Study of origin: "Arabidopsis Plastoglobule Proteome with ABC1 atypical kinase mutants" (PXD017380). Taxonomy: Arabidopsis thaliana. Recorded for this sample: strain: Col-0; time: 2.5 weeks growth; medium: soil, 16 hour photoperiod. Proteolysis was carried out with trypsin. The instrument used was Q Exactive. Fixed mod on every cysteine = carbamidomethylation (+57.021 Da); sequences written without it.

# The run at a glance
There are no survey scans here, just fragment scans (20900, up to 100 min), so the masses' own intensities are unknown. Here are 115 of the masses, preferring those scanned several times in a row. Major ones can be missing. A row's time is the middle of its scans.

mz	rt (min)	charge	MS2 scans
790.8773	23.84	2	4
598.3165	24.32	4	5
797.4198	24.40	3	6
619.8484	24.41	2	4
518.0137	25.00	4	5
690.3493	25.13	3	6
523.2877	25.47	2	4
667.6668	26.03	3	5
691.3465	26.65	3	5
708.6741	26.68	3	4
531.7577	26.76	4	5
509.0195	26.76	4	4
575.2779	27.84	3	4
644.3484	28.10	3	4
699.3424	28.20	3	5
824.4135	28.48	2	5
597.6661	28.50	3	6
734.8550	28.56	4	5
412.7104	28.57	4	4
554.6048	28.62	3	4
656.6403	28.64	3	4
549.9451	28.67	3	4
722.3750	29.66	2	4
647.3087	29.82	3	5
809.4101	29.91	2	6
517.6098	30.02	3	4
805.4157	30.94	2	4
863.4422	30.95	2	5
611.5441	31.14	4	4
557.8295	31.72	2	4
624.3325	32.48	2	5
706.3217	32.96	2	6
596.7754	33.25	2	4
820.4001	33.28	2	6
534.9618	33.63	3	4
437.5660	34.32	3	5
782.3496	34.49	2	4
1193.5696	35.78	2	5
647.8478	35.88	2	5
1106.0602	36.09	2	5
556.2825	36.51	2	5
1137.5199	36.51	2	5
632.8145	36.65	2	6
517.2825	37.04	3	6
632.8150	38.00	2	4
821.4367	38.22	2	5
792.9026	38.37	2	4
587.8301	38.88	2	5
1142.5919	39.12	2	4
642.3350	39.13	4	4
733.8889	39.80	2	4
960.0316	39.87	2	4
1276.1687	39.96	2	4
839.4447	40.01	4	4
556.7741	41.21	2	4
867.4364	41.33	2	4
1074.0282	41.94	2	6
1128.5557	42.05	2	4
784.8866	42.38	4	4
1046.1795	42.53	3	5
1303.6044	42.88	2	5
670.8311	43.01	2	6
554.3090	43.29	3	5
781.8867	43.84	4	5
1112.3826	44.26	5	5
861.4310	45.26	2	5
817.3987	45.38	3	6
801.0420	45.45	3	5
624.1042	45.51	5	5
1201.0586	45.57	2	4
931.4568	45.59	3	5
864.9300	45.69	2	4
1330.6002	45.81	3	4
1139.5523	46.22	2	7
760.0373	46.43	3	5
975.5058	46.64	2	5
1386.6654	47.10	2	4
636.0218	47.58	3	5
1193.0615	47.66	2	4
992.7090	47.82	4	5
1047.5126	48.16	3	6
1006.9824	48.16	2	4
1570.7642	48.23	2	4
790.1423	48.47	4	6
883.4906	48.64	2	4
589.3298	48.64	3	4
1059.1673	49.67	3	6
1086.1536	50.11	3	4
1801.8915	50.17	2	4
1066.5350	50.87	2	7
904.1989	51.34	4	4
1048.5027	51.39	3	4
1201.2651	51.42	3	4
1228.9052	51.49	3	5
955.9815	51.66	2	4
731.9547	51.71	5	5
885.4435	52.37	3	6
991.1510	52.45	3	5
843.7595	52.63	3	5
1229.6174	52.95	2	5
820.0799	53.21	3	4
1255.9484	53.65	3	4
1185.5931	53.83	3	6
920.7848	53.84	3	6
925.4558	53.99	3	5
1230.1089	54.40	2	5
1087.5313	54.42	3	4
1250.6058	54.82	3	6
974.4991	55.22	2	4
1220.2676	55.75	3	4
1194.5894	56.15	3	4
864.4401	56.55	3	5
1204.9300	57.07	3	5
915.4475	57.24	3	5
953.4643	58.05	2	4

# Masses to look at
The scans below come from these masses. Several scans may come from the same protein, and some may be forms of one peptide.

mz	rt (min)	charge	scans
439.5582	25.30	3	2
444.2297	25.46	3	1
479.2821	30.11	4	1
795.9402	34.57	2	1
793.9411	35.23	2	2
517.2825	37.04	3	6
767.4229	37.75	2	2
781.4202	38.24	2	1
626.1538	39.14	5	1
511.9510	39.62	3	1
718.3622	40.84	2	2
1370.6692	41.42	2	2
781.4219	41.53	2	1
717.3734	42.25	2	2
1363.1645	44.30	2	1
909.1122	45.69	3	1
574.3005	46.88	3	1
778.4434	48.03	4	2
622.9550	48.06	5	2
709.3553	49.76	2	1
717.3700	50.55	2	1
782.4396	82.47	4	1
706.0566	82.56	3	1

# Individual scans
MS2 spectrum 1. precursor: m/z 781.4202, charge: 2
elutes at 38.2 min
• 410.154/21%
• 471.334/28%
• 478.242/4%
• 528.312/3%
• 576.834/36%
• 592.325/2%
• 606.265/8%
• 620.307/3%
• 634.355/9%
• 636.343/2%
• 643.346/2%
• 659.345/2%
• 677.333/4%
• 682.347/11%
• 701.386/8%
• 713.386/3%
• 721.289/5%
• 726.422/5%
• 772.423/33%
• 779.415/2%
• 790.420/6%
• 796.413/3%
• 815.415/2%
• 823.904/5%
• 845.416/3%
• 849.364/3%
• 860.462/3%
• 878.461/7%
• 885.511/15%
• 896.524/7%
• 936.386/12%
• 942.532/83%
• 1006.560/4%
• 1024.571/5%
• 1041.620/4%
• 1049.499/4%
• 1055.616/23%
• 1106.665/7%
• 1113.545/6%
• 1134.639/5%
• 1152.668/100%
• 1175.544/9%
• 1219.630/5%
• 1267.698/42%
Sequences that fit:
#1 FFDPLGLAS[Formyl]DPVKK 85%
From: Chlorophyll a-b binding protein CP29.2, chloroplastic (LHCB4.2, Q9XF88)
Assigned peaks:
• 410.154/21% [unassigned]
• 471.334/28% [y4+]
• 478.242/4% [unassigned]
• 528.312/3% [y10++]
• 576.834/36% [y11++]
• 592.325/2% [unassigned]
• 606.265/8% [unassigned]
• 620.307/3% [b5+]
• 634.355/9% [y12++]
• 636.343/2% [unassigned]
• 643.346/2% [unassigned]
• 659.345/2% [unassigned]
• 677.333/4% [b6+]
• 682.347/11% [unassigned]
• 701.386/8% [y6+]
• 713.386/3% [unassigned]
• 721.289/5% [unassigned]
• 726.422/5% [unassigned]
• 772.423/33% [y7+]
• 779.415/2% [unassigned]
• 790.420/6% [b7+]
• 796.413/3% [unassigned]
• 815.415/2% [unassigned]
• 823.904/5% [unassigned]
• 845.416/3% [unassigned]
• 849.364/3% [unassigned]
• 860.462/3% [unassigned]
• 878.461/7% [unassigned]
• 885.511/15% [y8+]
• 896.524/7% [unassigned]
• 936.386/12% [unassigned]
• 942.532/83% [y9+]
• 1006.560/4% [unassigned]
• 1024.571/5% [unassigned]
• 1041.620/4% [unassigned]
• 1049.499/4% [unassigned]
• 1055.616/23% [y10+]
• 1106.665/7% [unassigned]
• 1113.545/6% [unassigned]
• 1134.639/5% [unassigned]
• 1152.668/100% [y11+]
• 1175.544/9% [unassigned]
• 1219.630/5% [unassigned]
• 1267.698/42% [y12+]

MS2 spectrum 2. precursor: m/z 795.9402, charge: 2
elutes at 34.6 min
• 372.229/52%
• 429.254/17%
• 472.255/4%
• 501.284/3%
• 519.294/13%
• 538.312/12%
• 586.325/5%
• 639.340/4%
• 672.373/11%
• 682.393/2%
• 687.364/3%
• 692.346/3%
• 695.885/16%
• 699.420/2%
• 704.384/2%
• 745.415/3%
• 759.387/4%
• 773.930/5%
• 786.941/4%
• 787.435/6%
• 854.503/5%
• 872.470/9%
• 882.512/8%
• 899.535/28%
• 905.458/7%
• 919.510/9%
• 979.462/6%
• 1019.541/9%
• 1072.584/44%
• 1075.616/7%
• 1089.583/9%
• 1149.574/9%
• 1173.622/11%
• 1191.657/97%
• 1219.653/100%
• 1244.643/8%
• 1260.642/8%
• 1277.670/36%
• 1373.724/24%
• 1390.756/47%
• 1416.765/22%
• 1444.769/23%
Sequences that fit:
#1 TVISDRPLW[Trp->Kynurenin]FPGAK 90%
From: Chlorophyll a-b binding protein CP29.2, chloroplastic (LHCB4.2, Q9XF88)
Assigned peaks:
• 372.229/52% [y4+]
• 429.254/17% [unassigned]
• 472.255/4% [ISDR internal]
• 501.284/3% [unassigned]
• 519.294/13% [y5+]
• 538.312/12% [y9++]
• 586.325/5% [unassigned]
• 639.340/4% [y11++]
• 672.373/11% [b6+]
• 682.393/2% [unassigned]
• 687.364/3% [b12++]
• 692.346/3% [y6-NH3+]
• 695.885/16% [y12++]
• 699.420/2% [unassigned]
• 704.384/2% [unassigned]
• 745.415/3% [y13++]
• 759.387/4% [unassigned]
• 773.930/5% [unassigned]
• 786.941/4% [prec-H2O++]
• 787.435/6% [prec-NH3++]
• 854.503/5% [unassigned]
• 872.470/9% [unassigned]
• 882.512/8% [b8+]
• 899.535/28% [unassigned]
• 905.458/7% [unassigned]
• 919.510/9% [y8+]
• 979.462/6% [unassigned]
• 1019.541/9% [unassigned]
• 1072.584/44% [b9+]
• 1075.616/7% [y9+]
• 1089.583/9% [unassigned]
• 1149.574/9% [unassigned]
• 1173.622/11% [y10-NH3+]
• 1191.657/97% [a10+]
• 1219.653/100% [b10+]
• 1244.643/8% [unassigned]
• 1260.642/8% [y11-NH3+]
• 1277.670/36% [y11+]
• 1373.724/24% [b12+]
• 1390.756/47% [y12+]
• 1416.765/22% [a13+]
• 1444.769/23% [b13+]

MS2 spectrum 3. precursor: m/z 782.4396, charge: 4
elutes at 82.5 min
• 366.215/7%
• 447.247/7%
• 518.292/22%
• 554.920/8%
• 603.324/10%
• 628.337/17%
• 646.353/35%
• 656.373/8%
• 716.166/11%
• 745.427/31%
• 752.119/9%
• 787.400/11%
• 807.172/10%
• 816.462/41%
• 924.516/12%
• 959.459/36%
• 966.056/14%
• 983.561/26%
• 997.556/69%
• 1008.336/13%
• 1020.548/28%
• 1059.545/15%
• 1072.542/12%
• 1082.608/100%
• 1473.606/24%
Sequences that fit:
#1 AQLQLAEIKHARLAM[Oxidation]VGFLGFAVQAAATGK 90%
From: Chlorophyll a-b binding protein CP29.2, chloroplastic (LHCB4.2, Q9XF88)
Assigned peaks:
• 366.215/7% [unassigned]
• 447.247/7% [unassigned]
• 518.292/22% [y6+]
• 554.920/8% [unassigned]
• 603.324/10% [unassigned]
• 628.337/17% [y7-H2O+]
• 646.353/35% [y7+]
• 656.373/8% [unassigned]
• 716.166/11% [unassigned]
• 745.427/31% [y8+]
• 752.119/9% [unassigned]
• 787.400/11% [unassigned]
• 807.172/10% [unassigned]
• 816.462/41% [y9+]
• 924.516/12% [unassigned]
• 959.459/36% [unassigned]
• 966.056/14% [unassigned]
• 983.561/26% [unassigned]
• 997.556/69% [b18++]
• 1008.336/13% [unassigned]
• 1020.548/28% [y11+]
• 1059.545/15% [unassigned]
• 1072.542/12% [unassigned]
• 1082.608/100% [b20++]
• 1473.606/24% [unassigned]

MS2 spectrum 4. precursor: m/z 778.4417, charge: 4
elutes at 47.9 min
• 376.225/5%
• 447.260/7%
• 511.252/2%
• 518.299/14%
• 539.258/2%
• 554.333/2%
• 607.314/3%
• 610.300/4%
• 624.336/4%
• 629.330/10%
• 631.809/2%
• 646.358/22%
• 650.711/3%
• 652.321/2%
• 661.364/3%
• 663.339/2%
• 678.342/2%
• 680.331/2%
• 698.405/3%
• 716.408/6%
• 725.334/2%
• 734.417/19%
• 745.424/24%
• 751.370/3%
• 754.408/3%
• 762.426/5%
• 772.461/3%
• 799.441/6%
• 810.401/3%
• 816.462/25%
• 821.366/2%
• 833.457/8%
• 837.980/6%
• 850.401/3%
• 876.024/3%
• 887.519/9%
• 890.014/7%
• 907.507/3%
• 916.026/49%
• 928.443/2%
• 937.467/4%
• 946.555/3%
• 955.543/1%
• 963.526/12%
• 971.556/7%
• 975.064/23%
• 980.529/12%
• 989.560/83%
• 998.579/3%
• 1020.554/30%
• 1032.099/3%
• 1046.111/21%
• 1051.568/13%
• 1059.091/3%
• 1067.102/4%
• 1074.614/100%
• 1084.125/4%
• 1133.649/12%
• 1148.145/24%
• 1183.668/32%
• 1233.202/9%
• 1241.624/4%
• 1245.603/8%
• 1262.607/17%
Compared with scan 3, the neutral mass is about 15.99 Da lighter. Shared peaks include that scan's y6+, y7+, y8+, y9+ and y11+. Shifted by that mass, divided by the ion's charge: that scan's b18++ to 989.560, b20++ to 1074.614.
Sequences that fit:
#1 AQLQLAEIKHARLAMVGFLGFAVQAAATGK 99%
From: Chlorophyll a-b binding protein CP29.2, chloroplastic (LHCB4.2, Q9XF88)
Assigned peaks:
• 376.225/5% [y4+]
• 447.260/7% [y5+]
• 511.252/2% [unassigned]
• 518.299/14% [y6+]
• 539.258/2% [unassigned]
• 554.333/2% [b5+]
• 607.314/3% [unassigned]
• 610.300/4% [unassigned]
• 624.336/4% [unassigned]
• 629.330/10% [y7-NH3+]
• 631.809/2% [unassigned]
• 646.358/22% [y7+]
• 650.711/3% [unassigned]
• 652.321/2% [unassigned]
• 661.364/3% [unassigned]
• 663.339/2% [unassigned]
• 678.342/2% [unassigned]
• 680.331/2% [unassigned]
• 698.405/3% [unassigned]
• 716.408/6% [unassigned]
• 725.334/2% [unassigned]
• 734.417/19% [unassigned]
• 745.424/24% [y8+]
• 751.370/3% [unassigned]
• 754.408/3% [b7+]
• 762.426/5% [unassigned]
• 772.461/3% [b14++]
• 799.441/6% [y9-NH3+]
• 810.401/3% [unassigned]
• 816.462/25% [y9+]
• 821.366/2% [unassigned]
• 833.457/8% [unassigned]
• 837.980/6% [b15++]
• 850.401/3% [unassigned]
• 876.024/3% [unassigned]
• 887.519/9% [b16++]
• 890.014/7% [unassigned]
• 907.507/3% [b17-NH3++]
• 916.026/49% [b17++]
• 928.443/2% [unassigned]
• 937.467/4% [unassigned]
• 946.555/3% [unassigned]
• 955.543/1% [unassigned]
• 963.526/12% [y10+]
• 971.556/7% [unassigned]
• 975.064/23% [unassigned]
• 980.529/12% [unassigned]
• 989.560/83% [b18++]
• 998.579/3% [unassigned]
• 1020.554/30% [y11+]
• 1032.099/3% [unassigned]
• 1046.111/21% [b19++]
• 1051.568/13% [unassigned]
• 1059.091/3% [unassigned]
• 1067.102/4% [unassigned]
• 1074.614/100% [b20++]
• 1084.125/4% [unassigned]
• 1133.649/12% [y12+]
• 1148.145/24% [b21++]
• 1183.668/32% [b22++]
• 1233.202/9% [b23++]
• 1241.624/4% [unassigned]
• 1245.603/8% [unassigned]
• 1262.607/17% [unassigned]

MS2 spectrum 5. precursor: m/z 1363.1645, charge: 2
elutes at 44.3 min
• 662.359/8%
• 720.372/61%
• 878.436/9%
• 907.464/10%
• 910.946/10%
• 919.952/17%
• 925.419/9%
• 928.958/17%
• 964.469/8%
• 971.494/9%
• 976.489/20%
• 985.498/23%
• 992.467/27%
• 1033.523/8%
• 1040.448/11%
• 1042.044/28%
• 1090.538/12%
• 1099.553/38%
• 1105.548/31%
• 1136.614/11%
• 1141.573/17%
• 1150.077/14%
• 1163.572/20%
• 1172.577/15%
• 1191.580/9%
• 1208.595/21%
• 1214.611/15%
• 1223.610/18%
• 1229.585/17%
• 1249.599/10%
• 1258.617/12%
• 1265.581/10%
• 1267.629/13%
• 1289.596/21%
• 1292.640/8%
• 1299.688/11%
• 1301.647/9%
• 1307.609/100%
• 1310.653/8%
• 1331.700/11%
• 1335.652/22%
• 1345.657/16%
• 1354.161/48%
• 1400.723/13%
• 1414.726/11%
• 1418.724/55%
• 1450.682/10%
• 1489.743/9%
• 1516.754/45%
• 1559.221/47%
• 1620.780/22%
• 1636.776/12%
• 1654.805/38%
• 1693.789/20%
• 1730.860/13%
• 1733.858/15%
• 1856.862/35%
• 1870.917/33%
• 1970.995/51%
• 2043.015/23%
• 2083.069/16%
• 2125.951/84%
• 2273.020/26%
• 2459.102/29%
Sequences that fit:
#1 GPLNN[Deamidated]WATHLSDPLHTTIIDTFSSS 65%
#2 GPLN[Deamidated]NWATHLSDPLHTTIIDTFSSS 30%
From: Chlorophyll a-b binding protein CP29.2, chloroplastic (LHCB4.2, Q9XF88) (or a close relative)
Assigned peaks, taking the likeliest candidate:
• 662.359/8% [unassigned]
• 720.372/61% [unassigned]
• 878.436/9% [b16++]
• 907.464/10% [unassigned]
• 910.946/10% [unassigned]
• 919.952/17% [b17-H2O++]
• 925.419/9% [unassigned]
• 928.958/17% [b17++]
• 964.469/8% [a9+]
• 971.494/9% [unassigned]
• 976.489/20% [b18-H2O++]
• 985.498/23% [b18++]
• 992.467/27% [b9+]
• 1033.523/8% [b19-NH3++]
• 1040.448/11% [unassigned]
• 1042.044/28% [b19++]
• 1090.538/12% [b20-H2O++]
• 1099.553/38% [b20++]
• 1105.548/31% [b10+]
• 1136.614/11% [unassigned]
• 1141.573/17% [b21-NH3++]
• 1150.077/14% [b21++]
• 1163.572/20% [y21-H2O++]
• 1172.577/15% [y21++]
• 1191.580/9% [unassigned]
• 1208.595/21% [y11+]
• 1214.611/15% [b22-H2O++]
• 1223.610/18% [b22++]
• 1229.585/17% [y22++]
• 1249.599/10% [unassigned]
• 1258.617/12% [b23-NH3++]
• 1265.581/10% [unassigned]
• 1267.629/13% [unassigned]
• 1289.596/21% [b12-H2O+]
• 1292.640/8% [unassigned]
• 1299.688/11% [unassigned]
• 1301.647/9% [b24-H2O++]
• 1307.609/100% [b12+]
• 1310.653/8% [b24++]
• 1331.700/11% [unassigned]
• 1335.652/22% [unassigned]
• 1345.657/16% [unassigned]
• 1354.161/48% [prec-H2O++]
• 1400.723/13% [y13-H2O+]
• 1414.726/11% [unassigned]
• 1418.724/55% [y13+]
• 1450.682/10% [unassigned]
• 1489.743/9% [unassigned]
• 1516.754/45% [unassigned]
• 1559.221/47% [unassigned]
• 1620.780/22% [y15+]
• 1636.776/12% [b15-H2O+]
• 1654.805/38% [b15+]
• 1693.789/20% [unassigned]
• 1730.860/13% [unassigned]
• 1733.858/15% [y16+]
• 1856.862/35% [unassigned]
• 1870.917/33% [y17+]
• 1970.995/51% [unassigned]
• 2043.015/23% [y19+]
• 2083.069/16% [b19+]
• 2125.951/84% [unassigned]
• 2273.020/26% [unassigned]
• 2459.102/29% [unassigned]

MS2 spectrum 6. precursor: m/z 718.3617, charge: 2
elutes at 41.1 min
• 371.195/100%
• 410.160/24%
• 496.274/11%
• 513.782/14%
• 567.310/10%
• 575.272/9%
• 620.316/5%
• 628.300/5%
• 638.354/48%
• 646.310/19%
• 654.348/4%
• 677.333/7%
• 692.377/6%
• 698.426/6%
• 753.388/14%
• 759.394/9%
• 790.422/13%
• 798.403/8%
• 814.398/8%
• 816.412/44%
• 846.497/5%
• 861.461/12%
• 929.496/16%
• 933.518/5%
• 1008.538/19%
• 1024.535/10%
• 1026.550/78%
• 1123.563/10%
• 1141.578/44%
Sequences that fit:
#1 FFDPLGLASDPEK 99%
From: a variant or close relative of Chlorophyll a-b binding protein CP29.2, chloroplastic (LHCB4.2, Q9XF88)
Assigned peaks:
• 371.195/100% [y7-H2O++]
• 410.160/24% [unassigned]
• 496.274/11% [unassigned]
• 513.782/14% [y10++]
• 567.310/10% [unassigned]
• 575.272/9% [y5+]
• 620.316/5% [b5+]
• 628.300/5% [y6-H2O+]
• 638.354/48% [unassigned]
• 646.310/19% [y6+]
• 654.348/4% [unassigned]
• 677.333/7% [b6+]
• 692.377/6% [unassigned]
• 698.426/6% [unassigned]
• 753.388/14% [unassigned]
• 759.394/9% [y7+]
• 790.422/13% [b7+]
• 798.403/8% [y8-H2O+]
• 814.398/8% [unassigned]
• 816.412/44% [y8+]
• 846.497/5% [unassigned]
• 861.461/12% [b8+]
• 929.496/16% [y9+]
• 933.518/5% [unassigned]
• 1008.538/19% [y10-H2O+]
• 1024.535/10% [unassigned]
• 1026.550/78% [y10+]
• 1123.563/10% [y11-H2O+]
• 1141.578/44% [y11+]

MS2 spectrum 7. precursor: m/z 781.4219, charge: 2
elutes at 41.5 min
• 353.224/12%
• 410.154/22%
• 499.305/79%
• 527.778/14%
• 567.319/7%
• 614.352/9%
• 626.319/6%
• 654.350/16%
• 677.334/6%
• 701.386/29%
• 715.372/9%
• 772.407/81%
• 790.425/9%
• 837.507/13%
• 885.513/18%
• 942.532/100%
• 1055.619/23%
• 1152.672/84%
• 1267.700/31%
The same precursor as scan 1, but 3 min later. A modification may sit on another residue here, which would move the fragments between the two sites. Shared peaks include that scan's b6+, b7+, y6+, y8+, y9+, y10+, y11+ and y12+.
Sequences that fit:
#1 FFDPLGLASDPVK[Formyl]K 85%
From: Chlorophyll a-b binding protein CP29.2, chloroplastic (LHCB4.2, Q9XF88)
Assigned peaks:
• 353.224/12% [unassigned]
• 410.154/22% [unassigned]
• 499.305/79% [unassigned]
• 527.778/14% [unassigned]
• 567.319/7% [unassigned]
• 614.352/9% [y5+]
• 626.319/6% [unassigned]
• 654.350/16% [unassigned]
• 677.334/6% [b6+]
• 701.386/29% [y6+]
• 715.372/9% [unassigned]
• 772.407/81% [prec-H2O++]
• 790.425/9% [b7+]
• 837.507/13% [unassigned]
• 885.513/18% [y8+]
• 942.532/100% [y9+]
• 1055.619/23% [y10+]
• 1152.672/84% [y11+]
• 1267.700/31% [y12+]

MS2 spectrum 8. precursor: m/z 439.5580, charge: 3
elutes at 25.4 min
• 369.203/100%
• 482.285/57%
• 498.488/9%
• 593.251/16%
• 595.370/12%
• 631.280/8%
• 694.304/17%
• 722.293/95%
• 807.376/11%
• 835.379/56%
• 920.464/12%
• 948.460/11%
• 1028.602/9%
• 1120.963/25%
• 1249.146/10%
Sequences that fit:
#1 FRECELIHGR 90%
From: Chlorophyll a-b binding protein CP29.2, chloroplastic (LHCB4.2, Q9XF88) (or a close relative)
Assigned peaks:
• 369.203/100% [y3+]
• 482.285/57% [y4+]
• 498.488/9% [unassigned]
• 593.251/16% [b4+]
• 595.370/12% [y5+]
• 631.280/8% [unassigned]
• 694.304/17% [a5+]
• 722.293/95% [b5+]
• 807.376/11% [unassigned]
• 835.379/56% [b6+]
• 920.464/12% [a7+]
• 948.460/11% [b7+]
• 1028.602/9% [unassigned]
• 1120.963/25% [unassigned]
• 1249.146/10% [unassigned]

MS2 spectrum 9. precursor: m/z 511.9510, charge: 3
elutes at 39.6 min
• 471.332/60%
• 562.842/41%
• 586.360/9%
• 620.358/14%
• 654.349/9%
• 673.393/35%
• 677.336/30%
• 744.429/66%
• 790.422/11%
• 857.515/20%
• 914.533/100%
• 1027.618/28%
Relative to scan 1, the neutral mass is about 27.99 Da lighter. Shared peaks include scan 1's b6+, b7+ and y4+. Moved by the same mass: scan 1's y6+ to 673.393, y7+ to 744.429, y8+ to 857.515, y9+ to 914.533, y10+ to 1027.618.
Sequences that fit:
#1 FFDPLGLASDPVKK 99%
From: Chlorophyll a-b binding protein CP29.2, chloroplastic (LHCB4.2, Q9XF88)
Assigned peaks:
• 471.332/60% [y4+]
• 562.842/41% [y11++]
• 586.360/9% [y5+]
• 620.358/14% [y12++]
• 654.349/9% [unassigned]
• 673.393/35% [y6+]
• 677.336/30% [b6+]
• 744.429/66% [y7+]
• 790.422/11% [b7+]
• 857.515/20% [y8+]
• 914.533/100% [y9+]
• 1027.618/28% [y10+]

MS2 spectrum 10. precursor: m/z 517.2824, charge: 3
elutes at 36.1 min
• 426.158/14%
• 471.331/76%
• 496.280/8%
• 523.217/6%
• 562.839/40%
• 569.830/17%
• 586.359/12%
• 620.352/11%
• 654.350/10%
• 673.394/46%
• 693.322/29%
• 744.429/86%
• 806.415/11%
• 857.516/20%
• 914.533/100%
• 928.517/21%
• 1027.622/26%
Sequences that fit: no reliable match

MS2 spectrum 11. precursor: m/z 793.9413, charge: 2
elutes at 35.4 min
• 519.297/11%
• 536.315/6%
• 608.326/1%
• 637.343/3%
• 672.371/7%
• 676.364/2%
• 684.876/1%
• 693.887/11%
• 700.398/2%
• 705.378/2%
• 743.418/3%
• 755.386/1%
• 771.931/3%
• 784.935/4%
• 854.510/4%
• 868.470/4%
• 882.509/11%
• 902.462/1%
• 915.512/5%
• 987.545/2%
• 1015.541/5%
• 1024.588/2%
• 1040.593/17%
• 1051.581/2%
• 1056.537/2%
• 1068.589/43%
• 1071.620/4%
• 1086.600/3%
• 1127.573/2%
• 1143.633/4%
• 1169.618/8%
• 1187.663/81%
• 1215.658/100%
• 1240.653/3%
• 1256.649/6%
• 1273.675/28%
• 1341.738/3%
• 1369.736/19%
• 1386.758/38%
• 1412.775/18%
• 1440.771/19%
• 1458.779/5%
Compared with scan 2, this peptide measures about 4.00 Da lighter. Recurring here: that scan's b6+, b8+ and y5+. Moved by the same mass: that scan's b9+ to 1068.589, b10+ to 1215.658, b12+ to 1369.736, b13+ to 1440.771, y8+ to 915.512.
Sequences that fit:
#1 TVISDRPLWFPGAK 99%
From: Chlorophyll a-b binding protein CP29.2, chloroplastic (LHCB4.2, Q9XF88)
Assigned peaks:
• 519.297/11% [y5+]
• 536.315/6% [y9++]
• 608.326/1% [b10++]
• 637.343/3% [y11++]
• 672.371/7% [b6+]
• 676.364/2% [b12-H2O++]
• 684.876/1% [y12-H2O++]
• 693.887/11% [y12++]
• 700.398/2% [unassigned]
• 705.378/2% [y6+]
• 743.418/3% [y13++]
• 755.386/1% [unassigned]
• 771.931/3% [unassigned]
• 784.935/4% [prec-H2O++]
• 854.510/4% [a8+]
• 868.470/4% [unassigned]
• 882.509/11% [b8+]
• 902.462/1% [unassigned]
• 915.512/5% [y8+]
• 987.545/2% [unassigned]
• 1015.541/5% [unassigned]
• 1024.588/2% [unassigned]
• 1040.593/17% [a9+]
• 1051.581/2% [unassigned]
• 1056.537/2% [unassigned]
• 1068.589/43% [b9+]
• 1071.620/4% [y9+]
• 1086.600/3% [unassigned]
• 1127.573/2% [unassigned]
• 1143.633/4% [unassigned]
• 1169.618/8% [y10-NH3+]
• 1187.663/81% [a10+]
• 1215.658/100% [b10+]
• 1240.653/3% [unassigned]
• 1256.649/6% [y11-NH3+]
• 1273.675/28% [y11+]
• 1341.738/3% [a12+]
• 1369.736/19% [b12+]
• 1386.758/38% [y12+]
• 1412.775/18% [a13+]
• 1440.771/19% [b13+]
• 1458.779/5% [unassigned]

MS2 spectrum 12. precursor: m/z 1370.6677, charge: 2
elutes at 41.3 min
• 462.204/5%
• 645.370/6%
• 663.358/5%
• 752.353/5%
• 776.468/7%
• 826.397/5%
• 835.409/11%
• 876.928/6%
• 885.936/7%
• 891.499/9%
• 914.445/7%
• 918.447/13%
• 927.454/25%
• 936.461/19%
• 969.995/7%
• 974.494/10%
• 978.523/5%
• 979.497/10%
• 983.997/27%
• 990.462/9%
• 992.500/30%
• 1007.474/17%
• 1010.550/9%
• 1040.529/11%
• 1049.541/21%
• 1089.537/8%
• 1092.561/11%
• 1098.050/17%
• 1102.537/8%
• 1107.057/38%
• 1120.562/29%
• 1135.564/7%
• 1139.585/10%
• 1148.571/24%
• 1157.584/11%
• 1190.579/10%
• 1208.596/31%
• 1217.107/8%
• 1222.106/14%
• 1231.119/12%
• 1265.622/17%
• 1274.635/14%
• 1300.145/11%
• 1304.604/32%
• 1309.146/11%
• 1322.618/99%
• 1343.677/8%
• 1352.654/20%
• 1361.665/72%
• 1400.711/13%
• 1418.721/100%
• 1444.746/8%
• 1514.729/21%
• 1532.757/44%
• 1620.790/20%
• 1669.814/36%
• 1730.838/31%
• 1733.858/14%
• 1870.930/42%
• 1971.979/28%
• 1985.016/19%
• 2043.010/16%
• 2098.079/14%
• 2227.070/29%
Sequences that fit:
#1 GPLNNW[Oxidation]ATHLSDPLHTTIIDTFSSS 55%
#2 GP[Oxidation]LNNWATHLSDPLHTTIIDTFSSS 15%
From: Chlorophyll a-b binding protein CP29.2, chloroplastic (LHCB4.2, Q9XF88) (or a close relative), if the peptide is right
Assigned peaks, taking the likeliest candidate:
• 462.204/5% [unassigned]
• 645.370/6% [unassigned]
• 663.358/5% [unassigned]
• 752.353/5% [unassigned]
• 776.468/7% [unassigned]
• 826.397/5% [unassigned]
• 835.409/11% [b15++]
• 876.928/6% [b16-H2O++]
• 885.936/7% [b16++]
• 891.499/9% [unassigned]
• 914.445/7% [unassigned]
• 918.447/13% [unassigned]
• 927.454/25% [b17-H2O++]
• 936.461/19% [b17++]
• 969.995/7% [unassigned]
• 974.494/10% [unassigned]
• 978.523/5% [unassigned]
• 979.497/10% [unassigned]
• 983.997/27% [b18-H2O++]
• 990.462/9% [unassigned]
• 992.500/30% [unassigned]
• 1007.474/17% [b9+]
• 1010.550/9% [unassigned]
• 1040.529/11% [b19-H2O++]
• 1049.541/21% [b19++]
• 1089.537/8% [unassigned]
• 1092.561/11% [a10+]
• 1098.050/17% [b20-H2O++]
• 1102.537/8% [b10-H2O+]
• 1107.057/38% [b20++]
• 1120.562/29% [b10+]
• 1135.564/7% [unassigned]
• 1139.585/10% [unassigned]
• 1148.571/24% [b21-H2O++]
• 1157.584/11% [b21++]
• 1190.579/10% [unassigned]
• 1208.596/31% [y11+]
• 1217.107/8% [unassigned]
• 1222.106/14% [b22-H2O++]
• 1231.119/12% [b22++]
• 1265.622/17% [b23-H2O++]
• 1274.635/14% [b23++]
• 1300.145/11% [unassigned]
• 1304.604/32% [b12-H2O+]
• 1309.146/11% [b24-H2O++]
• 1322.618/99% [b12+]
• 1343.677/8% [unassigned]
• 1352.654/20% [unassigned]
• 1361.665/72% [prec-H2O++]
• 1400.711/13% [y13-H2O+]
• 1418.721/100% [y13+]
• 1444.746/8% [unassigned]
• 1514.729/21% [unassigned]
• 1532.757/44% [b14+]
• 1620.790/20% [y15+]
• 1669.814/36% [b15+]
• 1730.838/31% [unassigned]
• 1733.858/14% [y16+]
• 1870.930/42% [y17+]
• 1971.979/28% [y18+]
• 1985.016/19% [b18+]
• 2043.010/16% [y19+]
• 2098.079/14% [b19+]
• 2227.070/29% [y20-H2O+]

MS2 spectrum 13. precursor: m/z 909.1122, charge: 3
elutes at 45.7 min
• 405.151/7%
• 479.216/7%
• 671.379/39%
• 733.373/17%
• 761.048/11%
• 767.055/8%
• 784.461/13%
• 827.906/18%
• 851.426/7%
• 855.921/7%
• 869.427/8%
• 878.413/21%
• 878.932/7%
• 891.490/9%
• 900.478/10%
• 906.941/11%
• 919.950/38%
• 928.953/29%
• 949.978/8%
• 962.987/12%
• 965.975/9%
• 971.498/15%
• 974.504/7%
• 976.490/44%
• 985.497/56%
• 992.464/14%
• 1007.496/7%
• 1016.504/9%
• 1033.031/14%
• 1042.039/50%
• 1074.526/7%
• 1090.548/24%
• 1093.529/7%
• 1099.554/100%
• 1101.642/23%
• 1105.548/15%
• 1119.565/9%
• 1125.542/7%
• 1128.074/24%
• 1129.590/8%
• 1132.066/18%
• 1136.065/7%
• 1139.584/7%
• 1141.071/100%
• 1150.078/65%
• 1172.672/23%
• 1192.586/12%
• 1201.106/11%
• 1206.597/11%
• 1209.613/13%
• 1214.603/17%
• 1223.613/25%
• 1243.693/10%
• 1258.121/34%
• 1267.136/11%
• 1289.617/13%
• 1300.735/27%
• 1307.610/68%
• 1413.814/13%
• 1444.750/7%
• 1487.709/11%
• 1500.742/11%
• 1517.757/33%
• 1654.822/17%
Sequences that fit:
#1 GPLNN[Deamidated]WATHLSDPLHTTIIDTFSSS 55%
#2 GPLN[Deamidated]NWATHLSDPLHTTIIDTFSSS 40%
From: Chlorophyll a-b binding protein CP29.2, chloroplastic (LHCB4.2, Q9XF88) (or a close relative)
Assigned peaks, taking the likeliest candidate:
• 405.151/7% [unassigned]
• 479.216/7% [unassigned]
• 671.379/39% [unassigned]
• 733.373/17% [unassigned]
• 761.048/11% [unassigned]
• 767.055/8% [unassigned]
• 784.461/13% [unassigned]
• 827.906/18% [b15++]
• 851.426/7% [y8-H2O+]
• 855.921/7% [unassigned]
• 869.427/8% [y8+]
• 878.413/21% [unassigned]
• 878.932/7% [unassigned]
• 891.490/9% [unassigned]
• 900.478/10% [unassigned]
• 906.941/11% [unassigned]
• 919.950/38% [b17-H2O++]
• 928.953/29% [b17++]
• 949.978/8% [unassigned]
• 962.987/12% [unassigned]
• 965.975/9% [unassigned]
• 971.498/15% [unassigned]
• 974.504/7% [unassigned]
• 976.490/44% [b18-H2O++]
• 985.497/56% [b18++]
• 992.464/14% [b9+]
• 1007.496/7% [unassigned]
• 1016.504/9% [unassigned]
• 1033.031/14% [b19-H2O++]
• 1042.039/50% [b19++]
• 1074.526/7% [unassigned]
• 1090.548/24% [b20-H2O++]
• 1093.529/7% [unassigned]
• 1099.554/100% [b20++]
• 1101.642/23% [unassigned]
• 1105.548/15% [b10+]
• 1119.565/9% [unassigned]
• 1125.542/7% [unassigned]
• 1128.074/24% [unassigned]
• 1129.590/8% [unassigned]
• 1132.066/18% [unassigned]
• 1136.065/7% [unassigned]
• 1139.584/7% [unassigned]
• 1141.071/100% [b21-H2O++]
• 1150.078/65% [b21++]
• 1172.672/23% [unassigned]
• 1192.586/12% [b11+]
• 1201.106/11% [unassigned]
• 1206.597/11% [unassigned]
• 1209.613/13% [unassigned]
• 1214.603/17% [b22-H2O++]
• 1223.613/25% [b22++]
• 1243.693/10% [unassigned]
• 1258.121/34% [b23-H2O++]
• 1267.136/11% [b23++]
• 1289.617/13% [unassigned]
• 1300.735/27% [unassigned]
• 1307.610/68% [b12+]
• 1413.814/13% [unassigned]
• 1444.750/7% [unassigned]
• 1487.709/11% [unassigned]
• 1500.742/11% [unassigned]
• 1517.757/33% [b14+]
• 1654.822/17% [unassigned]

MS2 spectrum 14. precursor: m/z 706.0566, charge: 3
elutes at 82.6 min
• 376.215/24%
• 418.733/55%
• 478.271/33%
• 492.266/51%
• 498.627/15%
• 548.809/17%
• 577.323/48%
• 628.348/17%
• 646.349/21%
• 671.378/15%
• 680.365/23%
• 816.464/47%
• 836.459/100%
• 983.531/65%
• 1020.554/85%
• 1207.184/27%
Relative to scan 4, the neutral mass is about 994.59 Da lighter. The peaks in common include that scan's y4+, y7+, y9+ and y11+. Shifted by that mass, divided by the ion's charge: scan 4's b17++ to 418.733 (b8++ here), b18++ to 492.266 (b9++ here), b19++ to 548.809 (b10++ here), b20++ to 577.323 (b11++ here).
Sequences that fit:
#1 HARLAMVGFLGFAVQAAATGK 90%
From: Chlorophyll a-b binding protein CP29.2, chloroplastic (LHCB4.2, Q9XF88)
Assigned peaks:
• 376.215/24% [y4+]
• 418.733/55% [b8++]
• 478.271/33% [unassigned]
• 492.266/51% [b9++]
• 498.627/15% [unassigned]
• 548.809/17% [b10++]
• 577.323/48% [b11++]
• 628.348/17% [y7-H2O+]
• 646.349/21% [y7+]
• 671.378/15% [unassigned]
• 680.365/23% [b6+]
• 816.464/47% [y9+]
• 836.459/100% [b8+]
• 983.531/65% [b9+]
• 1020.554/85% [y11+]
• 1207.184/27% [unassigned]

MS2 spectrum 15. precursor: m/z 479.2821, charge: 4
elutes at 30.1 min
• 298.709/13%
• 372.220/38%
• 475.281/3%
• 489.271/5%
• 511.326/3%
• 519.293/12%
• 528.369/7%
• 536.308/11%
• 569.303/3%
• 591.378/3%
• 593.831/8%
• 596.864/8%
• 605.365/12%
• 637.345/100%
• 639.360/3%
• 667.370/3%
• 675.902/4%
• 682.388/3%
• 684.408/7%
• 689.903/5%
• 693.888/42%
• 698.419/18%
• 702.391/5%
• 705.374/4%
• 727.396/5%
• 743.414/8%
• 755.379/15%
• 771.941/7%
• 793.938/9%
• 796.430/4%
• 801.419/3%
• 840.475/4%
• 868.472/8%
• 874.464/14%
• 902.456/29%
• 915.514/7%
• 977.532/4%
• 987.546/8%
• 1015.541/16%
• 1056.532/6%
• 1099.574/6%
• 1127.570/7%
Against scan 11, the neutral mass is about 327.23 Da heavier. Shared peaks include that scan's y5+, y6+, y8+, y9++, y11++, y12++ and y13++. Moved by the same mass, divided by the ion's charge: scan 11's b10++ to 771.941 (b13++ here).
Sequences that fit:
#1 KAKTVISDRPLWFPGAK 99%
From: Chlorophyll a-b binding protein CP29.2, chloroplastic (LHCB4.2, Q9XF88)
Assigned peaks:
• 298.709/13% [unassigned]
• 372.220/38% [y4+]
• 475.281/3% [unassigned]
• 489.271/5% [unassigned]
• 511.326/3% [b5-NH3+]
• 519.293/12% [y5+]
• 528.369/7% [unassigned]
• 536.308/11% [y9++]
• 569.303/3% [unassigned]
• 591.378/3% [unassigned]
• 593.831/8% [y10++]
• 596.864/8% [b11-NH3++]
• 605.365/12% [b11++]
• 637.345/100% [y11++]
• 639.360/3% [unassigned]
• 667.370/3% [unassigned]
• 675.902/4% [unassigned]
• 682.388/3% [unassigned]
• 684.408/7% [unassigned]
• 689.903/5% [b12-NH3++]
• 693.888/42% [y12++]
• 698.419/18% [b12++]
• 702.391/5% [unassigned]
• 705.374/4% [y6+]
• 727.396/5% [unassigned]
• 743.414/8% [y13++]
• 755.379/15% [unassigned]
• 771.941/7% [b13++]
• 793.938/9% [y14++]
• 796.430/4% [unassigned]
• 801.419/3% [y7-NH3+]
• 840.475/4% [b15-NH3++]
• 868.472/8% [unassigned]
• 874.464/14% [unassigned]
• 902.456/29% [unassigned]
• 915.514/7% [y8+]
• 977.532/4% [unassigned]
• 987.546/8% [unassigned]
• 1015.541/16% [unassigned]
• 1056.532/6% [unassigned]
• 1099.574/6% [unassigned]
• 1127.570/7% [unassigned]

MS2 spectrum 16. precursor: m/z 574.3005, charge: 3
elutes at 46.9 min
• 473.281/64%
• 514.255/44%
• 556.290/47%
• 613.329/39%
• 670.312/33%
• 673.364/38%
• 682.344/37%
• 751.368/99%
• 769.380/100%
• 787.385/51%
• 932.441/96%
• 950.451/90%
Sequences that fit:
#1 VELVDGSSYLGQPLPF 90%
From: Chlorophyll a-b binding protein CP29.2, chloroplastic (LHCB4.2, Q9XF88) (or a close relative)
Assigned peaks:
• 473.281/64% [y4+]
• 514.255/44% [unassigned]
• 556.290/47% [b5+]
• 613.329/39% [b6+]
• 670.312/33% [unassigned]
• 673.364/38% [unassigned]
• 682.344/37% [b7-H2O+]
• 751.368/99% [unassigned]
• 769.380/100% [b8-H2O+]
• 787.385/51% [b8+]
• 932.441/96% [b9-H2O+]
• 950.451/90% [b9+]

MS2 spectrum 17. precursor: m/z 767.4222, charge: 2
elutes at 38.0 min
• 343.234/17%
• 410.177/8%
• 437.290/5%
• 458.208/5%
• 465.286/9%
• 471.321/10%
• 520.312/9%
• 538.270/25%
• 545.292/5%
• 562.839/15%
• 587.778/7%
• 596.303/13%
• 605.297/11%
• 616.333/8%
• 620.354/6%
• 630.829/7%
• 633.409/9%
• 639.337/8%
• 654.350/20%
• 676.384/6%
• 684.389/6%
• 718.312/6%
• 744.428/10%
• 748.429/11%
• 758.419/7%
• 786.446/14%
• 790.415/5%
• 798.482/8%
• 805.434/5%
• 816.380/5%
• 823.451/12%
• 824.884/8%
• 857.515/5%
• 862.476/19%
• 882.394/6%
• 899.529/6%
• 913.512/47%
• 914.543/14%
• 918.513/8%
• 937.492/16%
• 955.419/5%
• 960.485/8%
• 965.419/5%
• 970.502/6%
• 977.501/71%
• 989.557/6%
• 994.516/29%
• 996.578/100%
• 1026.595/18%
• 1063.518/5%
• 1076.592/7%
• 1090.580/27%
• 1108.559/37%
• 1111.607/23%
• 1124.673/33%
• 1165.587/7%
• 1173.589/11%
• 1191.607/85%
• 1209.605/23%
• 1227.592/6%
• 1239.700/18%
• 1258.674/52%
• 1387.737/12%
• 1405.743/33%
Sequences that fit:
#1 KFFDPLGLASDPVK 99%
From: Chlorophyll a-b binding protein CP29.2, chloroplastic (LHCB4.2, Q9XF88)
Assigned peaks:
• 343.234/17% [y3+]
• 410.177/8% [unassigned]
• 437.290/5% [unassigned]
• 458.208/5% [unassigned]
• 465.286/9% [unassigned]
• 471.321/10% [unassigned]
• 520.312/9% [unassigned]
• 538.270/25% [b4+]
• 545.292/5% [y5+]
• 562.839/15% [unassigned]
• 587.778/7% [unassigned]
• 596.303/13% [b11++]
• 605.297/11% [unassigned]
• 616.333/8% [y6+]
• 620.354/6% [unassigned]
• 630.829/7% [unassigned]
• 633.409/9% [unassigned]
• 639.337/8% [unassigned]
• 654.350/20% [unassigned]
• 676.384/6% [unassigned]
• 684.389/6% [unassigned]
• 718.312/6% [unassigned]
• 744.428/10% [unassigned]
• 748.429/11% [unassigned]
• 758.419/7% [prec-H2O++]
• 786.446/14% [y8+]
• 790.415/5% [unassigned]
• 798.482/8% [unassigned]
• 805.434/5% [b7+]
• 816.380/5% [unassigned]
• 823.451/12% [unassigned]
• 824.884/8% [unassigned]
• 857.515/5% [unassigned]
• 862.476/19% [unassigned]
• 882.394/6% [unassigned]
• 899.529/6% [y9+]
• 913.512/47% [unassigned]
• 914.543/14% [unassigned]
• 918.513/8% [b8+]
• 937.492/16% [unassigned]
• 955.419/5% [unassigned]
• 960.485/8% [unassigned]
• 965.419/5% [unassigned]
• 970.502/6% [unassigned]
• 977.501/71% [unassigned]
• 989.557/6% [b9+]
• 994.516/29% [unassigned]
• 996.578/100% [y10+]
• 1026.595/18% [unassigned]
• 1063.518/5% [unassigned]
• 1076.592/7% [b10+]
• 1090.580/27% [unassigned]
• 1108.559/37% [unassigned]
• 1111.607/23% [y11+]
• 1124.673/33% [unassigned]
• 1165.587/7% [unassigned]
• 1173.589/11% [b11-H2O+]
• 1191.607/85% [b11+]
• 1209.605/23% [unassigned]
• 1227.592/6% [unassigned]
• 1239.700/18% [unassigned]
• 1258.674/52% [y12+]
• 1387.737/12% [b13+]
• 1405.743/33% [y13+]

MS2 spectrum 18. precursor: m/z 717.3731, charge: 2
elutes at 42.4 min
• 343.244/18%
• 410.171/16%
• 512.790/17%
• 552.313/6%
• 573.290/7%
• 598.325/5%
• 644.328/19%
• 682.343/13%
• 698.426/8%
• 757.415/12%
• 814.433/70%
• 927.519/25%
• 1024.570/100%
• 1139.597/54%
Compared with scan 1, the neutral mass is about 128.09 Da lighter. Moved by the same mass: scan 1's y6+ to 573.290 (y5+ here), y7+ to 644.328 (y6+ here), y8+ to 757.415 (y7+ here), y9+ to 814.433 (y8+ here), y10+ to 927.519 (y9+ here).
Sequences that fit:
#1 FFDPLGLAS[Formyl]DPVK 85%
From: Chlorophyll a-b binding protein CP29.2, chloroplastic (LHCB4.2, Q9XF88)
Assigned peaks:
• 343.244/18% [unassigned]
• 410.171/16% [b3+]
• 512.790/17% [y10++]
• 552.313/6% [unassigned]
• 573.290/7% [y5+]
• 598.325/5% [unassigned]
• 644.328/19% [y6+]
• 682.343/13% [unassigned]
• 698.426/8% [unassigned]
• 757.415/12% [y7+]
• 814.433/70% [y8+]
• 927.519/25% [y9+]
• 1024.570/100% [y10+]
• 1139.597/54% [y11+]

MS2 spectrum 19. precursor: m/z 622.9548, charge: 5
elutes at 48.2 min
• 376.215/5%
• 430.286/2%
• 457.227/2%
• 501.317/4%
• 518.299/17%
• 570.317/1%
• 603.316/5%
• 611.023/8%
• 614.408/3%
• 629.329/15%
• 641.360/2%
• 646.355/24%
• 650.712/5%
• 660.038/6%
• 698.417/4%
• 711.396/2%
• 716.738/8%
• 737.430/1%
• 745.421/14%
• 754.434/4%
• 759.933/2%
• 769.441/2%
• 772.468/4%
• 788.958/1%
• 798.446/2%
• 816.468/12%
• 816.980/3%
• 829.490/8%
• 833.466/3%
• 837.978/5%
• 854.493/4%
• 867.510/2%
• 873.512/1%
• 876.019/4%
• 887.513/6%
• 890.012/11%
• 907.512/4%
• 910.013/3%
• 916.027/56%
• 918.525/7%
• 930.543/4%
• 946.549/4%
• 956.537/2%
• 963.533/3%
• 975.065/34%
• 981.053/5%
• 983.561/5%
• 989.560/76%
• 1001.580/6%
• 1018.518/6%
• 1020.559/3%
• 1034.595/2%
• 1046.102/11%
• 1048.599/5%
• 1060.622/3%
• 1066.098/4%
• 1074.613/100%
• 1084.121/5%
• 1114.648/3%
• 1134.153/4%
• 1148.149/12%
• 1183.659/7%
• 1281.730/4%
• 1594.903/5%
Same neutral mass as scan 4, in a different charge state and at about the same time. Shared peaks include that scan's b22++, y4+, y6+, y7+, y8+, y9+, y10+ and y11+.
Sequences that fit:
#1 AQLQLAEIKHARLAMVGFLGFAVQAAATGK 90%
From: Chlorophyll a-b binding protein CP29.2, chloroplastic (LHCB4.2, Q9XF88)
Assigned peaks:
• 376.215/5% [y4+]
• 430.286/2% [unassigned]
• 457.227/2% [unassigned]
• 501.317/4% [unassigned]
• 518.299/17% [y6+]
• 570.317/1% [unassigned]
• 603.316/5% [unassigned]
• 611.023/8% [b17+++]
• 614.408/3% [unassigned]
• 629.329/15% [y7-NH3+]
• 641.360/2% [unassigned]
• 646.355/24% [y7+]
• 650.712/5% [unassigned]
• 660.038/6% [b18+++]
• 698.417/4% [unassigned]
• 711.396/2% [unassigned]
• 716.738/8% [b20+++]
• 737.430/1% [unassigned]
• 745.421/14% [y8+]
• 754.434/4% [unassigned]
• 759.933/2% [unassigned]
• 769.441/2% [unassigned]
• 772.468/4% [b14++]
• 788.958/1% [unassigned]
• 798.446/2% [y9-H2O+]
• 816.468/12% [y9+]
• 816.980/3% [unassigned]
• 829.490/8% [unassigned]
• 833.466/3% [unassigned]
• 837.978/5% [b15++]
• 854.493/4% [unassigned]
• 867.510/2% [b8+]
• 873.512/1% [unassigned]
• 876.019/4% [unassigned]
• 887.513/6% [b16++]
• 890.012/11% [unassigned]
• 907.512/4% [b17-NH3++]
• 910.013/3% [unassigned]
• 916.027/56% [b17++]
• 918.525/7% [unassigned]
• 930.543/4% [unassigned]
• 946.549/4% [unassigned]
• 956.537/2% [unassigned]
• 963.533/3% [y10+]
• 975.065/34% [unassigned]
• 981.053/5% [b18-NH3++]
• 983.561/5% [unassigned]
• 989.560/76% [b18++]
• 1001.580/6% [unassigned]
• 1018.518/6% [unassigned]
• 1020.559/3% [y11+]
• 1034.595/2% [unassigned]
• 1046.102/11% [b19++]
• 1048.599/5% [unassigned]
• 1060.622/3% [unassigned]
• 1066.098/4% [b20-NH3++]
• 1074.613/100% [b20++]
• 1084.121/5% [unassigned]
• 1114.648/3% [b10-H2O+]
• 1134.153/4% [unassigned]
• 1148.149/12% [b21++]
• 1183.659/7% [b22++]
• 1281.730/4% [unassigned]
• 1594.903/5% [unassigned]

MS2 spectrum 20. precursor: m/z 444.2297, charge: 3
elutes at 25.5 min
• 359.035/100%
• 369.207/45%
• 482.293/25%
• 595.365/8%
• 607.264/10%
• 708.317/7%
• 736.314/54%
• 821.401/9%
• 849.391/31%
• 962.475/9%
Sequences that fit:
#1 FR[Methyl]ECELIHGR 20%
#2 FRE[Methyl]CELIHGR 15%
From: Chlorophyll a-b binding protein CP29.2, chloroplastic (LHCB4.2, Q9XF88) (or a close relative), if the peptide is right
Assigned peaks, taking the likeliest candidate:
• 359.035/100% [unassigned]
• 369.207/45% [unassigned]
• 482.293/25% [unassigned]
• 595.365/8% [y5+]
• 607.264/10% [b4+]
• 708.317/7% [a5+]
• 736.314/54% [b5+]
• 821.401/9% [a6+]
• 849.391/31% [b6+]
• 962.475/9% [b7+]

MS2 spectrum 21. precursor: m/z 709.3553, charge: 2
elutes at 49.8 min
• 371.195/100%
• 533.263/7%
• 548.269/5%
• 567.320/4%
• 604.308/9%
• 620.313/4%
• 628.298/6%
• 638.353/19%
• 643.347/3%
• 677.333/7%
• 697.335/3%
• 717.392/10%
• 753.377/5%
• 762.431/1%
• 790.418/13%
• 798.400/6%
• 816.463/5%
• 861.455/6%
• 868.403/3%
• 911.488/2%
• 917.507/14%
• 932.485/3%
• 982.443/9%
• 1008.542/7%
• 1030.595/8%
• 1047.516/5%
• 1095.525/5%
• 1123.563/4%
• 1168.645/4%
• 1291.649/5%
Against scan 6, this peptide measures about 18.01 Da lighter. Shared peaks include scan 6's b5+, b6+, b7+ and b8+. Shifted by that mass: that scan's y6+ to 628.298, y8+ to 798.400, y9+ to 911.488, y10+ to 1008.542, y11+ to 1123.563.
Sequences that fit:
#1 FFDPLGLASD[Dehydrated]PEK 55%
#2 FFDPLGLAS[Dehydrated]DPEK 20%
#3 FFDPLGLASDPE[Dehydrated]K 10%
From: a variant or close relative of Chlorophyll a-b binding protein CP29.2, chloroplastic (LHCB4.2, Q9XF88)
Assigned peaks, taking the likeliest candidate:
• 371.195/100% [y7++]
• 533.263/7% [unassigned]
• 548.269/5% [unassigned]
• 567.320/4% [unassigned]
• 604.308/9% [unassigned]
• 620.313/4% [b5+]
• 628.298/6% [y6+]
• 638.353/19% [unassigned]
• 643.347/3% [unassigned]
• 677.333/7% [b6+]
• 697.335/3% [unassigned]
• 717.392/10% [unassigned]
• 753.377/5% [unassigned]
• 762.431/1% [unassigned]
• 790.418/13% [b7+]
• 798.400/6% [y8+]
• 816.463/5% [unassigned]
• 861.455/6% [b8+]
• 868.403/3% [unassigned]
• 911.488/2% [y9+]
• 917.507/14% [unassigned]
• 932.485/3% [unassigned]
• 982.443/9% [unassigned]
• 1008.542/7% [y10+]
• 1030.595/8% [unassigned]
• 1047.516/5% [unassigned]
• 1095.525/5% [unassigned]
• 1123.563/4% [y11+]
• 1168.645/4% [unassigned]
• 1291.649/5% [unassigned]

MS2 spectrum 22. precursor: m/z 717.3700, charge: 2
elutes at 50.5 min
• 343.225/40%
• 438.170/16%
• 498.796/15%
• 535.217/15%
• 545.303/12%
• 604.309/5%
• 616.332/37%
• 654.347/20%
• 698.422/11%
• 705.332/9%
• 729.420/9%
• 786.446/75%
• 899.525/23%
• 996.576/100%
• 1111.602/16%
Relative to scan 17, this peptide measures about 100.10 Da lighter. The peaks in common include that scan's y5+, y6+, y8+, y9+, y10+ and y11+. Shifted by that mass: that scan's b4+ to 438.170 (b3+ here), b7+ to 705.332 (b6+ here).
Sequences that fit:
#1 [Formyl]-FFDPLGLASDPVK 90%
From: Chlorophyll a-b binding protein CP29.2, chloroplastic (LHCB4.2, Q9XF88)
Assigned peaks:
• 343.225/40% [unassigned]
• 438.170/16% [b3+]
• 498.796/15% [y10++]
• 535.217/15% [b4+]
• 545.303/12% [y5+]
• 604.309/5% [unassigned]
• 616.332/37% [y6+]
• 654.347/20% [unassigned]
• 698.422/11% [unassigned]
• 705.332/9% [b6+]
• 729.420/9% [y7+]
• 786.446/75% [y8+]
• 899.525/23% [y9+]
• 996.576/100% [y10+]
• 1111.602/16% [y11+]

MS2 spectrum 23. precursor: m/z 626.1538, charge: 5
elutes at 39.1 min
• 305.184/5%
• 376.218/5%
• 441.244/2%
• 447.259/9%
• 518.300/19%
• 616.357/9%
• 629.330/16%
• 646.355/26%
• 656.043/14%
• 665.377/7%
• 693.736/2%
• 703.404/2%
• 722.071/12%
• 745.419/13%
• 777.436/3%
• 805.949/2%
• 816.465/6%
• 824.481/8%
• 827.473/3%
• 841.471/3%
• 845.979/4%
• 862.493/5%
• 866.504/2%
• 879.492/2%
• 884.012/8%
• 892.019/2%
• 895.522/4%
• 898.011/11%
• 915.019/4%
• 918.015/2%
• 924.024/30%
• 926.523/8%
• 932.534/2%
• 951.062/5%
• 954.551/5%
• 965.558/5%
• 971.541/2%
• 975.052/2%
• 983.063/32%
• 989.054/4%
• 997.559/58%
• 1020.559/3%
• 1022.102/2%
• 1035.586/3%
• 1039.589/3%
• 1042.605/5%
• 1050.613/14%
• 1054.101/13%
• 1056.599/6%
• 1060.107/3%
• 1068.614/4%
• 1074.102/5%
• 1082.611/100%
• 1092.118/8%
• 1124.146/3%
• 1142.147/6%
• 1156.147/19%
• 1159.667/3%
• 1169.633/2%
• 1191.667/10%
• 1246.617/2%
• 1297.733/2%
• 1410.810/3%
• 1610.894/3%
Same neutral mass as scan 3, in a different charge state, but 43 min earlier. Shared peaks include scan 3's b18++, b20++, y6+, y7+, y8+, y9+ and y11+.
Sequences that fit:
#1 AQLQLAEIKHARLAM[Oxidation]VGFLGFAVQAAATGK 90%
From: Chlorophyll a-b binding protein CP29.2, chloroplastic (LHCB4.2, Q9XF88)
Assigned peaks:
• 305.184/5% [y3+]
• 376.218/5% [y4+]
• 441.244/2% [b4+]
• 447.259/9% [y5+]
• 518.300/19% [y6+]
• 616.357/9% [b17+++]
• 629.330/16% [y7-NH3+]
• 646.355/26% [y7+]
• 656.043/14% [unassigned]
• 665.377/7% [b18+++]
• 693.736/2% [unassigned]
• 703.404/2% [unassigned]
• 722.071/12% [b20+++]
• 745.419/13% [y8+]
• 777.436/3% [unassigned]
• 805.949/2% [unassigned]
• 816.465/6% [y9+]
• 824.481/8% [unassigned]
• 827.473/3% [unassigned]
• 841.471/3% [unassigned]
• 845.979/4% [b15++]
• 862.493/5% [unassigned]
• 866.504/2% [unassigned]
• 879.492/2% [unassigned]
• 884.012/8% [unassigned]
• 892.019/2% [unassigned]
• 895.522/4% [b16++]
• 898.011/11% [unassigned]
• 915.019/4% [b17-H2O++]
• 918.015/2% [unassigned]
• 924.024/30% [b17++]
• 926.523/8% [unassigned]
• 932.534/2% [unassigned]
• 951.062/5% [unassigned]
• 954.551/5% [unassigned]
• 965.558/5% [unassigned]
• 971.541/2% [unassigned]
• 975.052/2% [unassigned]
• 983.063/32% [unassigned]
• 989.054/4% [b18-NH3++]
• 997.559/58% [b18++]
• 1020.559/3% [y11+]
• 1022.102/2% [unassigned]
• 1035.586/3% [unassigned]
• 1039.589/3% [unassigned]
• 1042.605/5% [unassigned]
• 1050.613/14% [unassigned]
• 1054.101/13% [b19++]
• 1056.599/6% [unassigned]
• 1060.107/3% [unassigned]
• 1068.614/4% [unassigned]
• 1074.102/5% [b20-NH3++]
• 1082.611/100% [b20++]
• 1092.118/8% [unassigned]
• 1124.146/3% [unassigned]
• 1142.147/6% [unassigned]
• 1156.147/19% [b21++]
• 1159.667/3% [unassigned]
• 1169.633/2% [unassigned]
• 1191.667/10% [b22++]
• 1246.617/2% [unassigned]
• 1297.733/2% [unassigned]
• 1410.810/3% [unassigned]
• 1610.894/3% [unassigned]

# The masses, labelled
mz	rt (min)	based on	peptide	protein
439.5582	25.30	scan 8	FRECELIHGR	LHCB4.2 (or a close relative)
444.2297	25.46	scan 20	FR[Methyl]ECELIHGR (only a guess)	LHCB4.2 (or a close relative), if the peptide is right
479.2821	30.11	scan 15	KAKTVISDRPLWFPGAK	LHCB4.2
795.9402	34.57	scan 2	TVISDRPLW[Trp->Kynurenin]FPGAK	LHCB4.2
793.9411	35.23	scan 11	TVISDRPLWFPGAK	LHCB4.2
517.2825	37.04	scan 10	unassigned	-
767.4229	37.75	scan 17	KFFDPLGLASDPVK	LHCB4.2
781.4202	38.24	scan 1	FFDPLGLAS[Formyl]DPVKK	LHCB4.2
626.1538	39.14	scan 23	AQLQLAEIKHARLAM[Oxidation]VGFLGFAVQAAATGK	LHCB4.2
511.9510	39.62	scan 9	FFDPLGLASDPVKK	LHCB4.2
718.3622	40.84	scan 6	FFDPLGLASDPEK	a variant or close relative of LHCB4.2
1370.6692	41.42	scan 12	GPLNNW[Oxidation]ATHLSDPLHTTIIDTFSSS (uncertain)	LHCB4.2 (or a close relative), if the peptide is right
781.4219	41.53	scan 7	FFDPLGLASDPVK[Formyl]K	LHCB4.2
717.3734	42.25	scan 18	FFDPLGLAS[Formyl]DPVK	LHCB4.2
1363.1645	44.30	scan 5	GPLNN[Deamidated]WATHLSDPLHTTIIDTFSSS (site uncertain)	LHCB4.2 (or a close relative)
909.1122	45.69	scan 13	GPLNN[Deamidated]WATHLSDPLHTTIIDTFSSS (site uncertain)	LHCB4.2 (or a close relative)
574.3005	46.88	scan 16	VELVDGSSYLGQPLPF	LHCB4.2 (or a close relative)
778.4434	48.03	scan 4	AQLQLAEIKHARLAMVGFLGFAVQAAATGK	LHCB4.2
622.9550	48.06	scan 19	AQLQLAEIKHARLAMVGFLGFAVQAAATGK	LHCB4.2
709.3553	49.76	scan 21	FFDPLGLASD[Dehydrated]PEK (site uncertain)	a variant or close relative of LHCB4.2
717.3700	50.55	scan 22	[Formyl]-FFDPLGLASDPVK	LHCB4.2
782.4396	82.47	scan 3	AQLQLAEIKHARLAM[Oxidation]VGFLGFAVQAAATGK	LHCB4.2
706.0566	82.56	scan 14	HARLAMVGFLGFAVQAAATGK	LHCB4.2

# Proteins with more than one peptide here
- Scans 1, 2, 3, 4, 5, 6, 7, 8, 9, 11, 13, 14, 15, 16, 17, 18, 19, 21, 22 and 23: 11 peptides of Chlorophyll a-b binding protein CP29.2, chloroplastic (LHCB4.2, Q9XF88) or of its close relatives. Scans 12 and 20 may belong here too.